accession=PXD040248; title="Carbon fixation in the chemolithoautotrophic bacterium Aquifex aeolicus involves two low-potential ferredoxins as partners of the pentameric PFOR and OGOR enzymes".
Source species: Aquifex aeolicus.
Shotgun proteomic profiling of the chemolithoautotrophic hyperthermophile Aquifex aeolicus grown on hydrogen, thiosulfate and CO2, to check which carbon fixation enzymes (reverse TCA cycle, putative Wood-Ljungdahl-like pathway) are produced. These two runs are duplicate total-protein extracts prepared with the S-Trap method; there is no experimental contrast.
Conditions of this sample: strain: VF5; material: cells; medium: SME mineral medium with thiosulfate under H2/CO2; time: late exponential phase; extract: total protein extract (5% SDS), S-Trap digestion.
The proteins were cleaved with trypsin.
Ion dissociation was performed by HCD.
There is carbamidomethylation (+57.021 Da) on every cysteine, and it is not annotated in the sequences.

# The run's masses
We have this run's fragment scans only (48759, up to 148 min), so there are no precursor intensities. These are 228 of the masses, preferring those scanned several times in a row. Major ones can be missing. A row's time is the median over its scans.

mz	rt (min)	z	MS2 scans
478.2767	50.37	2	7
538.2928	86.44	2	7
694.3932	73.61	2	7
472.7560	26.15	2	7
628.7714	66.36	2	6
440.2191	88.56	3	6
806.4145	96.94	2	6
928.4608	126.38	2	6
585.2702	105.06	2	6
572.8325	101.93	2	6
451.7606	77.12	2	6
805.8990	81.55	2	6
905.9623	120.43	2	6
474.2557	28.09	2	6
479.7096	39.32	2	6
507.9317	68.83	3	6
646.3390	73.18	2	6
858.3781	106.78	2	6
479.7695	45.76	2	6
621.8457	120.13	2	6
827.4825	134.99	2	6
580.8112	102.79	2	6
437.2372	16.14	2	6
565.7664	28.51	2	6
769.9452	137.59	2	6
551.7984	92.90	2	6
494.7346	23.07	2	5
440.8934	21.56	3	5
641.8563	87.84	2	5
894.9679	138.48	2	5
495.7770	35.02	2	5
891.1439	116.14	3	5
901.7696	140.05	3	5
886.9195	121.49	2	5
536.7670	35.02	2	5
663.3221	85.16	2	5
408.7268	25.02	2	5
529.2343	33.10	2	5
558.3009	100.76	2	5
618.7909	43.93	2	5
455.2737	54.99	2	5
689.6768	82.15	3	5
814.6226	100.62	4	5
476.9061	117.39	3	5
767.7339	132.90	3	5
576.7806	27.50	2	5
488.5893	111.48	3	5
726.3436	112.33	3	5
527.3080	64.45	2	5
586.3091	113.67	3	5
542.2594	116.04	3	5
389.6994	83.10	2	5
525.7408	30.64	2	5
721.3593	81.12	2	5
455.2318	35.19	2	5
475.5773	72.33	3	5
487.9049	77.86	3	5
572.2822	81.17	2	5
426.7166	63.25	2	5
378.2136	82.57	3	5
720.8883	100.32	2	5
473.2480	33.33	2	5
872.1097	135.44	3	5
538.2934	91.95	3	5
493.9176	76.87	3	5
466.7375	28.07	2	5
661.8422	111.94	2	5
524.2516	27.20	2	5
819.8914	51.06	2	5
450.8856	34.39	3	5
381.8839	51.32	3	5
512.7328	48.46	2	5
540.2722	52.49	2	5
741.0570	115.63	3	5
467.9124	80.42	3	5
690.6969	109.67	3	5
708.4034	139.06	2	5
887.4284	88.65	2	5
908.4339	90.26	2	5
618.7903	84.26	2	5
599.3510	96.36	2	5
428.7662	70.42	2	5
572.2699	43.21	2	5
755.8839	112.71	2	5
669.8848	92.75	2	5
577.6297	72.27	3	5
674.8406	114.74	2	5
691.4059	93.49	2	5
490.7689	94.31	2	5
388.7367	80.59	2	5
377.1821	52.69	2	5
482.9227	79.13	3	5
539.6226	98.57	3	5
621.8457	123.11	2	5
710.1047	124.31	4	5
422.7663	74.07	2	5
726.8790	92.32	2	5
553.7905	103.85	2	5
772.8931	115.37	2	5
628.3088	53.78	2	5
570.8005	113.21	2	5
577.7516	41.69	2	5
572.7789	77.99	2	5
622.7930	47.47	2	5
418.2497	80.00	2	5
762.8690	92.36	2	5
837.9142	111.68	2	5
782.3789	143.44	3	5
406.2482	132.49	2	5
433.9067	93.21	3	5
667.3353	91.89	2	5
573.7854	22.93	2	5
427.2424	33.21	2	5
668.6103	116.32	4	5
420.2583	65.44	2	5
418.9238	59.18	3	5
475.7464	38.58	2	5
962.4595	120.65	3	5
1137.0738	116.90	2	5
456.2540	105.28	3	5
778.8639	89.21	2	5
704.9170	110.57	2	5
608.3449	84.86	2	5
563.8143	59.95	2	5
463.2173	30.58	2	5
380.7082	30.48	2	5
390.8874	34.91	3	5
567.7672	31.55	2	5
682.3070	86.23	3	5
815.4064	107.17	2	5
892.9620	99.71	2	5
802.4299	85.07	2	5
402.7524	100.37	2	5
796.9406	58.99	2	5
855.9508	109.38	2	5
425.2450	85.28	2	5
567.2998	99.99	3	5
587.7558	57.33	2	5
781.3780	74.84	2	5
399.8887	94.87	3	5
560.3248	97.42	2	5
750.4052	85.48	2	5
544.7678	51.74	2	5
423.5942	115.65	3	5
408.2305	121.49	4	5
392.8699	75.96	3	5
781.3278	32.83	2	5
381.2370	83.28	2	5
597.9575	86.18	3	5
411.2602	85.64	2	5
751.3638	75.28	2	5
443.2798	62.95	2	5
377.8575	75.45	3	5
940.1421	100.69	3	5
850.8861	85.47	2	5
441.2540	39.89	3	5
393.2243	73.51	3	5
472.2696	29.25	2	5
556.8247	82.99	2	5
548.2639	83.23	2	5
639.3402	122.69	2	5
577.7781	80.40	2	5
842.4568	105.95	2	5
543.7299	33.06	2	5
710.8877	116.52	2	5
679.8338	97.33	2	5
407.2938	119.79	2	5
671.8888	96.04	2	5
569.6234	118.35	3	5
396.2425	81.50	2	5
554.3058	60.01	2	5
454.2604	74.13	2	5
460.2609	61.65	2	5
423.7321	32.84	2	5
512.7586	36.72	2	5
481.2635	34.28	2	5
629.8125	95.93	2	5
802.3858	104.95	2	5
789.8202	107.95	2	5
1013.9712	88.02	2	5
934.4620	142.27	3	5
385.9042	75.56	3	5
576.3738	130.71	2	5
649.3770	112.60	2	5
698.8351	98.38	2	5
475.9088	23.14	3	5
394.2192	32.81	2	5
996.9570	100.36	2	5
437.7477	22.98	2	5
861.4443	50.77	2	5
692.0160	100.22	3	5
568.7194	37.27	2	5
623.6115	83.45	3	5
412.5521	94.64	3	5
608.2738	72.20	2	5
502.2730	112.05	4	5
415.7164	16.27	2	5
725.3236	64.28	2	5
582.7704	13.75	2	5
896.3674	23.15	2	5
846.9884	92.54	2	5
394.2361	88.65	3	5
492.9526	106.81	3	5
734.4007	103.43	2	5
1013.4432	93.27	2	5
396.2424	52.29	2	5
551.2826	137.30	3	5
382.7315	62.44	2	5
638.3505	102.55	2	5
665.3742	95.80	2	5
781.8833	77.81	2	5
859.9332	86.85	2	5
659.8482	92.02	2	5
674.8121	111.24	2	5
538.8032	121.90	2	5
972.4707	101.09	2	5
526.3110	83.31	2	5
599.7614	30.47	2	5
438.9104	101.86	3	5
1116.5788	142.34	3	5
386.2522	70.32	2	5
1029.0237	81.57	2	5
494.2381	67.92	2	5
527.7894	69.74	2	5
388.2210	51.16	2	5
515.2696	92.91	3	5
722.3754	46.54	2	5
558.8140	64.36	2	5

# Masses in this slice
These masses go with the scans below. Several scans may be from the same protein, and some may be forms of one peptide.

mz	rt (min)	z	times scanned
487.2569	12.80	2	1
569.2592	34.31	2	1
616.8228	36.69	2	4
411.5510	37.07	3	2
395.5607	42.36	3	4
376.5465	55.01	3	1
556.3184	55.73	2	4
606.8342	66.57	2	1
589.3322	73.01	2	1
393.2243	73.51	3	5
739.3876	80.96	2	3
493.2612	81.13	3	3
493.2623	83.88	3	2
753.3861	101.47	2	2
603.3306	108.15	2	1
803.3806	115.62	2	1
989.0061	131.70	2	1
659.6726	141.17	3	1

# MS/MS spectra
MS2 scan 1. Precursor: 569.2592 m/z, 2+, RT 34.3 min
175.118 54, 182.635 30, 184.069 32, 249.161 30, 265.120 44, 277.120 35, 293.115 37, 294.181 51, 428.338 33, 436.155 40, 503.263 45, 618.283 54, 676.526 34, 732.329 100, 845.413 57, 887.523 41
Leading candidate: EYLNDQAER - strong, 90%
What each peak is:
175.118 y(1)
265.120 a(2)
293.115 b(2)
503.263 y(4)
618.283 y(5)
732.329 y(6)
845.413 y(7)

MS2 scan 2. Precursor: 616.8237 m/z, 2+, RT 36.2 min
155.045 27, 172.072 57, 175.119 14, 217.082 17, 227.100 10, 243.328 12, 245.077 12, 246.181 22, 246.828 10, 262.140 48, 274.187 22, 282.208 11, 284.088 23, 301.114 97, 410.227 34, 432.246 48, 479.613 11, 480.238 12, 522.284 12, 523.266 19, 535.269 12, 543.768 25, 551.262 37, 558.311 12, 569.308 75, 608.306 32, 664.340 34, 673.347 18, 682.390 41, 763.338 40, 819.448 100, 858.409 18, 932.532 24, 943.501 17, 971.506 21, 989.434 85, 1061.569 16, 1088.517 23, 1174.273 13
Leading candidate: GNEIHIHGIDK - very strong, 99%
What each peak is:
155.045 b(2)-17
172.072 b(2)
262.140 y(2)
284.088 b(3)-17
301.114 b(3)
410.227 y(7)^2+
432.246 y(4)
522.284 y(9)-18^2+
523.266 a(5)
543.768 b(10)^2+
551.262 b(5)
569.308 y(5)
608.306 prec-17^2+
664.340 b(6)
682.390 y(6)
819.448 y(7)
932.532 y(8)
971.506 b(9)
1061.569 y(9)

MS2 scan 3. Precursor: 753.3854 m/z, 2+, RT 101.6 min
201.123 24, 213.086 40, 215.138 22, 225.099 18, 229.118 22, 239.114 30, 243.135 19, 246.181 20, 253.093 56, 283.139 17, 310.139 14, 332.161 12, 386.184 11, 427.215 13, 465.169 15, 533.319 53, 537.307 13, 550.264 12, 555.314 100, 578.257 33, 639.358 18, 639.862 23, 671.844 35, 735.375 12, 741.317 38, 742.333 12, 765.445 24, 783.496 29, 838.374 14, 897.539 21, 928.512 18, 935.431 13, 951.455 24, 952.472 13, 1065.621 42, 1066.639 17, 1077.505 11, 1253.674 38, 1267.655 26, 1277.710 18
Leading candidate: (fo)-SHPDIYPIPPDVK - moderate, 80%; or none of these - very weak, 20%
What each peak is:
201.123 internal DI-28
213.086 internal PD
225.099 a(2)
229.118 internal DI
246.181 y(2)
253.093 b(2)
310.139 internal PPD
465.169 b(4)
537.307 y(5)-18
550.264 a(5)
555.314 y(5)
578.257 b(5)
741.317 b(6)
765.445 y(7)
838.374 b(7)
928.512 y(8)
951.455 b(8)
1253.674 y(11)

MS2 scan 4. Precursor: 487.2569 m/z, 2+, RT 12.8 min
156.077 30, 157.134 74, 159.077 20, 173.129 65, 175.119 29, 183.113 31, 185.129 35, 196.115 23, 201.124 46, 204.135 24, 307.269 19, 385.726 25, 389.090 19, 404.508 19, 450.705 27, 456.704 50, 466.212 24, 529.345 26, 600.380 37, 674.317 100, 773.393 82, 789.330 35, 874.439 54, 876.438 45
Leading candidate: VTVNQQER - very strong, 99%
What each peak is:
173.129 a(2)
175.119 y(1)
183.113 b(2)-18
201.124 b(2)
674.317 y(5)
773.393 y(6)
874.439 y(7)

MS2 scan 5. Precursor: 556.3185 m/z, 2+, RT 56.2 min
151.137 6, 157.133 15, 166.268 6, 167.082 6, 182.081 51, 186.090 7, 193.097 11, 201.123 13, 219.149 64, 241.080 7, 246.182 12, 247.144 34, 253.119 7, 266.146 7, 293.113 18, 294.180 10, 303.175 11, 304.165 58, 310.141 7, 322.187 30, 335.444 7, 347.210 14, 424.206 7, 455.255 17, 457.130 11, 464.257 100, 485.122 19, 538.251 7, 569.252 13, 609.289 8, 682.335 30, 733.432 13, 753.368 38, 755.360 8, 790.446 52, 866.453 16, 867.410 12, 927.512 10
Leading candidate: AIHGTMAALVK - very strong, 99%
What each peak is:
157.133 a(2)
246.182 y(2)
322.187 b(3)
455.255 y(9)-18^2+
464.257 y(9)^2+
682.335 b(7)
733.432 y(7)
753.368 b(8)
790.446 y(8)
866.453 b(9)
927.512 y(9)

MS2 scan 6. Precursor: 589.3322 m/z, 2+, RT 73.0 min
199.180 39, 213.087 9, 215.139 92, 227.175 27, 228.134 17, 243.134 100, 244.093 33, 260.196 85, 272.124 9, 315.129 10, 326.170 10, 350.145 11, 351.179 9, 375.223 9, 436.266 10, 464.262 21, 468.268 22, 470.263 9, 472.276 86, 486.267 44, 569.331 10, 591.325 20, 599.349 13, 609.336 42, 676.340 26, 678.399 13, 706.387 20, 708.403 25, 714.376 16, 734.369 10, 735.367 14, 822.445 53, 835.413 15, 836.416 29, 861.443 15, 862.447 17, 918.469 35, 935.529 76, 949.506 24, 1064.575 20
Leading candidate: LELNVHPDIK - very strong, 99%
What each peak is:
213.087 internal PD
215.139 a(2)
228.134 internal LN
243.134 b(2)
260.196 y(2)
326.170 internal PDI
350.145 internal HPD
351.179 internal NVH
375.223 y(3)
464.262 internal LNVH
468.268 y(8)^2+
470.263 b(4)
472.276 y(4)
569.331 b(5)
591.325 y(5)-18
609.336 y(5)
706.387 b(6)
708.403 y(6)
822.445 y(7)
918.469 b(8)
935.529 y(8)
1064.575 y(9)
Looks chimeric with: GDAAFDIPNAGK [z=2] - b(3) 244.093, b(4) 315.129, y(5) 486.267, y(6) 599.349, y(7) 714.376, y(8) 861.443

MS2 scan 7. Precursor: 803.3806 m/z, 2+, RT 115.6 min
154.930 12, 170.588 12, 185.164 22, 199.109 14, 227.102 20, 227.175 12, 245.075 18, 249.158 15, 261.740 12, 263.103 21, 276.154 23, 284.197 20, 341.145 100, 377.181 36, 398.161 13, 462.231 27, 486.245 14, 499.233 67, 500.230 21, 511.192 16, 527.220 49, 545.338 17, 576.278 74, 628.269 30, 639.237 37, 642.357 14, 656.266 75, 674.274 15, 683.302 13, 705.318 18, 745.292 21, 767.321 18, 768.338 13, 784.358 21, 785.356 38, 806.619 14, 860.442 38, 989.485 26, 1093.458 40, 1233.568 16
Leading candidate: not identified

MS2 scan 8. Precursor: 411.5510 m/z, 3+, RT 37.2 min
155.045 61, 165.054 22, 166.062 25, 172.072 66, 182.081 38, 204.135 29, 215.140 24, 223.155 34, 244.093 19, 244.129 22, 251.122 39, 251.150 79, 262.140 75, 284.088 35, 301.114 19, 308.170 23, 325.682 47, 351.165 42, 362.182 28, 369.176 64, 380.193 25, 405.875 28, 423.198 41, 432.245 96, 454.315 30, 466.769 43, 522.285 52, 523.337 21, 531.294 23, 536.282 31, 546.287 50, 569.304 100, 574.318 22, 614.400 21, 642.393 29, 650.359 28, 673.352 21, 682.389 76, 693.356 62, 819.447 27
The same neutral mass as scan 2, at another charge. Recurring here: that scan's b(2), b(3), y(2), y(4), y(5), y(6) and y(7).
Leading candidate: GNEIHIHGIDK - very strong, 99%
What each peak is:
155.045 b(2)-17
172.072 b(2)
223.155 internal IH-28
244.093 internal NE
244.129 y(2)-18
251.150 internal IH
262.140 y(2)
284.088 b(3)-17
301.114 b(3)
308.170 internal IHG
362.182 internal EIH-18
380.193 internal EIH
405.875 prec-17^3+
423.198 internal HGID
432.245 y(4)
466.769 y(8)^2+
522.285 y(9)-18^2+
531.294 y(9)^2+
569.304 y(5)
682.389 y(6)
819.447 y(7)

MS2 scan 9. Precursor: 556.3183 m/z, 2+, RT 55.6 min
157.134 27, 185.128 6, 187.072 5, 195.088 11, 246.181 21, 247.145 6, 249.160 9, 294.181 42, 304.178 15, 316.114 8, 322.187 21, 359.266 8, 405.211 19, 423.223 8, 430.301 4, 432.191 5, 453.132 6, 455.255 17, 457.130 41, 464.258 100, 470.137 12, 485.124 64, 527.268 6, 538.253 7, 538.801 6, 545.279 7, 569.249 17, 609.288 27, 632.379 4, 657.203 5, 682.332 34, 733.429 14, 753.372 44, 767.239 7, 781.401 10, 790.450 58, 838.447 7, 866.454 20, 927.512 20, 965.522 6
The same precursor as scan 5. Recurring here: scan 5's b(7), b(8), b(9), y(2), y(7), y(8), y(9) and y(9)^2+.
Leading candidate: AIHGTMAALVK - very strong, 99%
What each peak is:
157.134 a(2)
185.128 b(2)
195.088 internal HG
246.181 y(2)
304.178 b(3)-18
322.187 b(3)
359.266 y(3)
430.301 y(4)
455.255 y(9)-18^2+
464.258 y(9)^2+
632.379 y(6)
682.332 b(7)
733.429 y(7)
753.372 b(8)
790.450 y(8)
866.454 b(9)
927.512 y(9)
965.522 b(10)

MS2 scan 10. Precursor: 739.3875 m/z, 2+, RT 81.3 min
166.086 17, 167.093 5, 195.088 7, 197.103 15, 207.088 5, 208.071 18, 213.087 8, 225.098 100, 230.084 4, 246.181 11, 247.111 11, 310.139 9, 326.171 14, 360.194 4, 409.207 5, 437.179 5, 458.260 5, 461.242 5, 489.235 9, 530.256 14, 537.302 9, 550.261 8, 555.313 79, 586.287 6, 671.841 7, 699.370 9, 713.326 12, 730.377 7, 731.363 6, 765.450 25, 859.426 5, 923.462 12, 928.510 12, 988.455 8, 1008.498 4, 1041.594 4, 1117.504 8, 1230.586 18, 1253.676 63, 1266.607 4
Leading candidate: SHPDIYPIPPDVK - very strong, 99%
What each peak is:
197.103 a(2)
207.088 b(2)-18
213.087 internal PD
225.098 b(2)
246.181 y(2)
310.139 internal PPD
326.171 internal PDI
409.207 internal PPDV
437.179 b(4)
458.260 y(4)
489.235 internal PDIY
537.302 y(5)-18
550.261 b(5)
555.313 y(5)
586.287 internal PDIYP
699.370 internal PDIYPI
713.326 b(6)
730.377 prec-18^2+
765.450 y(7)
923.462 b(8)
928.510 y(8)
1041.594 y(9)
1253.676 y(11)

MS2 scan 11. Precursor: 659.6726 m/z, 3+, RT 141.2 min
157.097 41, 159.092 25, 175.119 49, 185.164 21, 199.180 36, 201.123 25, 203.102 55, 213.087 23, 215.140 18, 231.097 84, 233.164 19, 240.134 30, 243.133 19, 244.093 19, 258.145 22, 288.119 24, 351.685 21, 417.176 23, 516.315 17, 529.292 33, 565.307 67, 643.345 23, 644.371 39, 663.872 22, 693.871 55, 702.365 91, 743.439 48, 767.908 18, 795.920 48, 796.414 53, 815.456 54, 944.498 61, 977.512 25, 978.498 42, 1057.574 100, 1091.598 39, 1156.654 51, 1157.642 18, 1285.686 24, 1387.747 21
Leading candidate: GVTEGFTEVLEIHGLGYR - very strong, 99%
What each peak is:
157.097 b(2)
175.119 y(1)
201.123 internal VT
203.102 internal TE-28
213.087 internal TE-18
215.140 internal LE-28
231.097 internal TE
240.134 b(3)-18
243.133 internal LE
258.145 b(3)
288.119 internal TEG
351.685 y(6)^2+
529.292 y(9)^2+
565.307 y(5)
643.345 y(11)^2+
693.871 y(12)^2+
702.365 y(6)
795.920 y(14)^2+
815.456 y(7)
944.498 y(8)
1057.574 y(9)
1156.654 y(10)
1285.686 y(11)

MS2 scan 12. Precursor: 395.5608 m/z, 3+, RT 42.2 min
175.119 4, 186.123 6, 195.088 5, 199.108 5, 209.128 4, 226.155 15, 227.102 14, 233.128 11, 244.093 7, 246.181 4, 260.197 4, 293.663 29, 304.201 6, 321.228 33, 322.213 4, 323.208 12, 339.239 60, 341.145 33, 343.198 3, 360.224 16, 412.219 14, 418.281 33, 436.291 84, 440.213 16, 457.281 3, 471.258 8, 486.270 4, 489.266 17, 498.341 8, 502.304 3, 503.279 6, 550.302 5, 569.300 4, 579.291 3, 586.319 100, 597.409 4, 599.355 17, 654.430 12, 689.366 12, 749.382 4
Leading candidate: KPIPYPENVK - very strong, 99%
What each peak is:
199.108 internal PE-28
209.128 b(2)-17
226.155 b(2)
227.102 internal PE
244.093 internal EN
246.181 y(2)
293.663 y(5)^2+
321.228 b(3)-18
322.213 b(3)-17
339.239 b(3)
341.145 internal PEN
343.198 y(3)-17
360.224 y(3)
418.281 b(4)-18
436.291 b(4)
440.213 internal PENV
471.258 y(4)-18
489.266 y(4)
586.319 y(5)
599.355 b(5)
749.382 y(6)

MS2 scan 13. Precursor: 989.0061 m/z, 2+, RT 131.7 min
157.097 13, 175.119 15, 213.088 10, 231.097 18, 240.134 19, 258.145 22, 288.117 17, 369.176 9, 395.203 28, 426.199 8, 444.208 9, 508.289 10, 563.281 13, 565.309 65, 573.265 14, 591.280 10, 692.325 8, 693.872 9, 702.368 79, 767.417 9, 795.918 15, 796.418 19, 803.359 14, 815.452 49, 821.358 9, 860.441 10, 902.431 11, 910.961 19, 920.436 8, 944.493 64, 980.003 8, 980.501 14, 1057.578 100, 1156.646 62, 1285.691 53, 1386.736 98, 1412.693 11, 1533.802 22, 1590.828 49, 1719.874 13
The same neutral mass as scan 11, at another charge, but 9 min earlier. Shared peaks include that scan's y(6), y(7), y(8), y(9), y(10), y(11), y(12)^2+ and y(14)^2+.
Leading candidate: GVTEGFTEVLEIHGLGYR - very strong, 99%
What each peak is:
157.097 b(2)
175.119 y(1)
213.088 internal TE-18
231.097 internal TE
240.134 b(3)-18
258.145 b(3)
288.117 internal TEG
369.176 b(4)-18
395.203 y(3)
426.199 b(5)-18
444.208 b(5)
508.289 y(4)
563.281 a(6)
565.309 y(5)
573.265 b(6)-18
591.280 b(6)
692.325 b(7)
693.872 y(12)^2+
702.368 y(6)
795.918 y(14)^2+
796.418 y(14)^2+ iso1
803.359 b(8)-18
815.452 y(7)
860.441 y(15)^2+
902.431 b(9)-18
910.961 y(16)^2+
920.436 b(9)
944.493 y(8)
980.003 prec-18^2+
980.501 prec-17^2+
1057.578 y(9)
1156.646 y(10)
1285.691 y(11)
1386.736 y(12)
1412.693 b(13)
1533.802 y(13)
1590.828 y(14)
1719.874 y(15)

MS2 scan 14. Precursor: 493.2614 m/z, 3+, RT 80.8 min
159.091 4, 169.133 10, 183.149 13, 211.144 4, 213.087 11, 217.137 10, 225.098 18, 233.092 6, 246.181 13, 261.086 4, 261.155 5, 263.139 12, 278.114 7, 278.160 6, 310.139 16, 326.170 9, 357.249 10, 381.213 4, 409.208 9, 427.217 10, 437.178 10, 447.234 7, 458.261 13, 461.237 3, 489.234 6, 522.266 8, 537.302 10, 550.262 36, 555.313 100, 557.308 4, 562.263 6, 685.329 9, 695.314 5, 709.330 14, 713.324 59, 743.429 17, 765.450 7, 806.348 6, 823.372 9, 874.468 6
The same neutral mass as scan 10, at another charge. Recurring here: that scan's b(2), b(4), b(5), b(6), y(2), y(4), y(5) and y(7).
Leading candidate: SHPDIYPIPPDVK - very strong, 99%
What each peak is:
183.149 internal PI-28
211.144 internal PI
213.087 internal PD
225.098 b(2)
246.181 y(2)
278.160 y(5)^2+
310.139 internal PPD
326.170 internal PDI
409.208 internal PPDV
437.178 b(4)
458.261 y(4)
489.234 internal PDIY
522.266 a(5)
537.302 y(5)-18
550.262 b(5)
555.313 y(5)
685.329 a(6)
695.314 b(6)-18
713.324 b(6)
765.450 y(7)

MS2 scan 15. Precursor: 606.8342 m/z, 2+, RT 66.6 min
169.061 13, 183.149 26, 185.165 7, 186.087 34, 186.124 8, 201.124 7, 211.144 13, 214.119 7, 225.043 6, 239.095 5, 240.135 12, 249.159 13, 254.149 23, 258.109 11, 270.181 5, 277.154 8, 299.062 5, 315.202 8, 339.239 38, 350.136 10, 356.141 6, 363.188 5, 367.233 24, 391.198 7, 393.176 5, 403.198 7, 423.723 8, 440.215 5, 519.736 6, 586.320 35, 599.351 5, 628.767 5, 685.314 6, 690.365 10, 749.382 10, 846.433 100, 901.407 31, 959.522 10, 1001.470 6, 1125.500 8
Leading candidate: (fo)-KPIPYPENVK - very weak, 25%; or K(fo)PIPYPENVK - very weak, 10%; or none of these - moderate, 65%
The doubt is over which residue is modified.
What each peak is (best match):
183.149 internal PI-28
186.124 internal NV-28
211.144 internal PI
214.119 internal NV
254.149 b(2)
339.239 a(3)
367.233 b(3)
423.723 y(7)^2+
440.215 internal PENV
586.320 y(5)
749.382 y(6)
846.433 y(7)
959.522 y(8)

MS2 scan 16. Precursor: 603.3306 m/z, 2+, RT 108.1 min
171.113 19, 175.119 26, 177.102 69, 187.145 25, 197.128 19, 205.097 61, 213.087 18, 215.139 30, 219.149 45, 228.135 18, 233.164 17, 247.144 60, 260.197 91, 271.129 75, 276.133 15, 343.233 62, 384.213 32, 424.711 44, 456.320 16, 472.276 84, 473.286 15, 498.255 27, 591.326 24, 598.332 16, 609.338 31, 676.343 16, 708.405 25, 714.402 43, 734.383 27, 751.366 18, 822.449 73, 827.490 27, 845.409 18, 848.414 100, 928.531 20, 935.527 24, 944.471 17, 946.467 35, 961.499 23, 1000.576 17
Relative to scan 6, the neutral mass is about 28.00 Da heavier. The peaks in common include that scan's y(2), y(4), y(5), y(6), y(7) and y(8). Shifted by that mass: scan 6's b(2) to 271.129, b(4) to 498.255, b(6) to 734.383, b(8) to 946.467.
Leading candidate: (fo)-LELNVHPDIK - strong, 85%; or none of these - very weak, 15%
What each peak is:
260.197 y(2)
271.129 b(2)
384.213 b(3)
472.276 y(4)
498.255 b(4)
591.326 y(5)-18
609.338 y(5)
708.405 y(6)
734.383 b(6)
822.449 y(7)
935.527 y(8)
946.467 b(8)

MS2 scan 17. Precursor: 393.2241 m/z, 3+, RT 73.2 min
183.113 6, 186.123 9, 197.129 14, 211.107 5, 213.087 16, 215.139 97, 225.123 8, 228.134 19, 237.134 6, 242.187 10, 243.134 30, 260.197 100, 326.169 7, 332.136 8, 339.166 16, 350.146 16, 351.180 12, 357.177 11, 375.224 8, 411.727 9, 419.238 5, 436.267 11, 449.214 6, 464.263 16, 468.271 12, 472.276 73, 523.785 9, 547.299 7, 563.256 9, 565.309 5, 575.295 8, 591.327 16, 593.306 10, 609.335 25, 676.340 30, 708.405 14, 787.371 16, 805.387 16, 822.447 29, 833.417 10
Same neutral mass as scan 6, in a different charge state and at about the same time. Shared peaks include that scan's b(2), y(2), y(3), y(4), y(5), y(6), y(7) and y(8)^2+.
Leading candidate: LELNVHPDIK - very strong, 99%
What each peak is:
213.087 internal PD
215.139 a(2)
225.123 b(2)-18
228.134 internal LN
237.134 internal VH
242.187 y(2)-18
243.134 b(2)
260.197 y(2)
326.169 internal PDI
339.166 internal ELN-18
350.146 internal HPD
351.180 internal NVH
357.177 internal ELN
375.224 y(3)
411.727 y(7)^2+
449.214 internal VHPD
464.263 internal LNVH
468.271 y(8)^2+
472.276 y(4)
523.785 y(9)-18^2+
591.327 y(5)-18
609.335 y(5)
708.405 y(6)
822.447 y(7)

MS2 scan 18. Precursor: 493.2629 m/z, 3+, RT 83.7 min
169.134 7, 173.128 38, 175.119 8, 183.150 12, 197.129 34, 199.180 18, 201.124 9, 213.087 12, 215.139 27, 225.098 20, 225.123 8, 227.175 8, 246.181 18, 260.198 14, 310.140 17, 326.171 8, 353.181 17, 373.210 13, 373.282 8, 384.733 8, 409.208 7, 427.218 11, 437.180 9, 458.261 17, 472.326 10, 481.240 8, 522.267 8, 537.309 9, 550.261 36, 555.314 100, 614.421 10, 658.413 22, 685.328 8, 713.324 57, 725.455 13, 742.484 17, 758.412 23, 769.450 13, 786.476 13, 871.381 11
Same precursor as scan 14, but 3 min later. The peaks in common include that scan's b(2), b(4), b(5), b(6), y(2), y(4) and y(5).
Leading candidate: SHPDIYPIPPDVK - very strong, 99%
What each peak is:
225.098 b(2)
246.181 y(2)
310.140 internal PPD
326.171 internal PDI
409.208 internal PPDV
437.180 b(4)
458.261 y(4)
522.267 a(5)
550.261 b(5)
555.314 y(5)
685.328 a(6)
713.324 b(6)

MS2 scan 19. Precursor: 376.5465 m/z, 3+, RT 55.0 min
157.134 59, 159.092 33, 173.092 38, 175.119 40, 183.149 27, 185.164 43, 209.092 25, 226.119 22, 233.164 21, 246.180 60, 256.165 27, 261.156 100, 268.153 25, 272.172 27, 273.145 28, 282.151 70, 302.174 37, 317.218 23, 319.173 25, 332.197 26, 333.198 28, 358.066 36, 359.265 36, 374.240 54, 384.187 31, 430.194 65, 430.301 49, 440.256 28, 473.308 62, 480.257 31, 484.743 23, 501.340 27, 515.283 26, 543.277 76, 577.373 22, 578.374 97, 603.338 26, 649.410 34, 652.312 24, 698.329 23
Relative to scan 9, the neutral mass is about 16.00 Da heavier. Shared peaks include scan 9's y(2), y(3) and y(4). Moved by the same mass: scan 9's b(7) to 698.329.
Leading candidate: AIHGTM(ox)AALVK - very strong, 99%
What each peak is:
157.134 a(2)
246.180 y(2)
359.265 y(3)
430.301 y(4)
480.257 b(5)
501.340 y(5)
698.329 b(7)
Looks chimeric with: KGEDILVINK [z=3] - y(2) 261.156, y(3) 374.240, b(4) 430.194, y(4) 473.308, b(5) 543.277

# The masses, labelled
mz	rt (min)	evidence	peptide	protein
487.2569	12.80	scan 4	VTVNQQER	rplF
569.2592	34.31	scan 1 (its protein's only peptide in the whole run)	EYLNDQAER	fliD (rests on one peptide)
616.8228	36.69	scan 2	GNEIHIHGIDK	rplF
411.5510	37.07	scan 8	GNEIHIHGIDK	rplF
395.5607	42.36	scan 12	KPIPYPENVK	rplF
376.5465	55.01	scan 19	AIHGTM(ox)AALVK	rplF
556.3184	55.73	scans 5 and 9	AIHGTMAALVK	rplF
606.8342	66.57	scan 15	(fo)-KPIPYPENVK (only a guess)	rplF, if the peptide is right
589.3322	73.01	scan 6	LELNVHPDIK	rplF
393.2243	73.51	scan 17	LELNVHPDIK	rplF
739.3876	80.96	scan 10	SHPDIYPIPPDVK	rplF
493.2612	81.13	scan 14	SHPDIYPIPPDVK	rplF
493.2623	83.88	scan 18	SHPDIYPIPPDVK	rplF
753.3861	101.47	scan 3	(fo)-SHPDIYPIPPDVK (uncertain)	rplF, if the peptide is right
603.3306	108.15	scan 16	(fo)-LELNVHPDIK	rplF
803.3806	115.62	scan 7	unknown	-
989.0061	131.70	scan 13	GVTEGFTEVLEIHGLGYR	rplF
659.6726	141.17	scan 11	GVTEGFTEVLEIHGLGYR	rplF

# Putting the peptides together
- Scans 2, 4, 5, 6, 8, 9, 10, 11, 12, 13, 14, 16, 17, 18 and 19: 7 peptides of Large ribosomal subunit protein uL6 (rplF, O67565). These scans cover residues 7-16, 35-52, 67-77, 82-99, 114-126 and 131-141 of its 183 residues. Scans 3 and 15 may belong here too.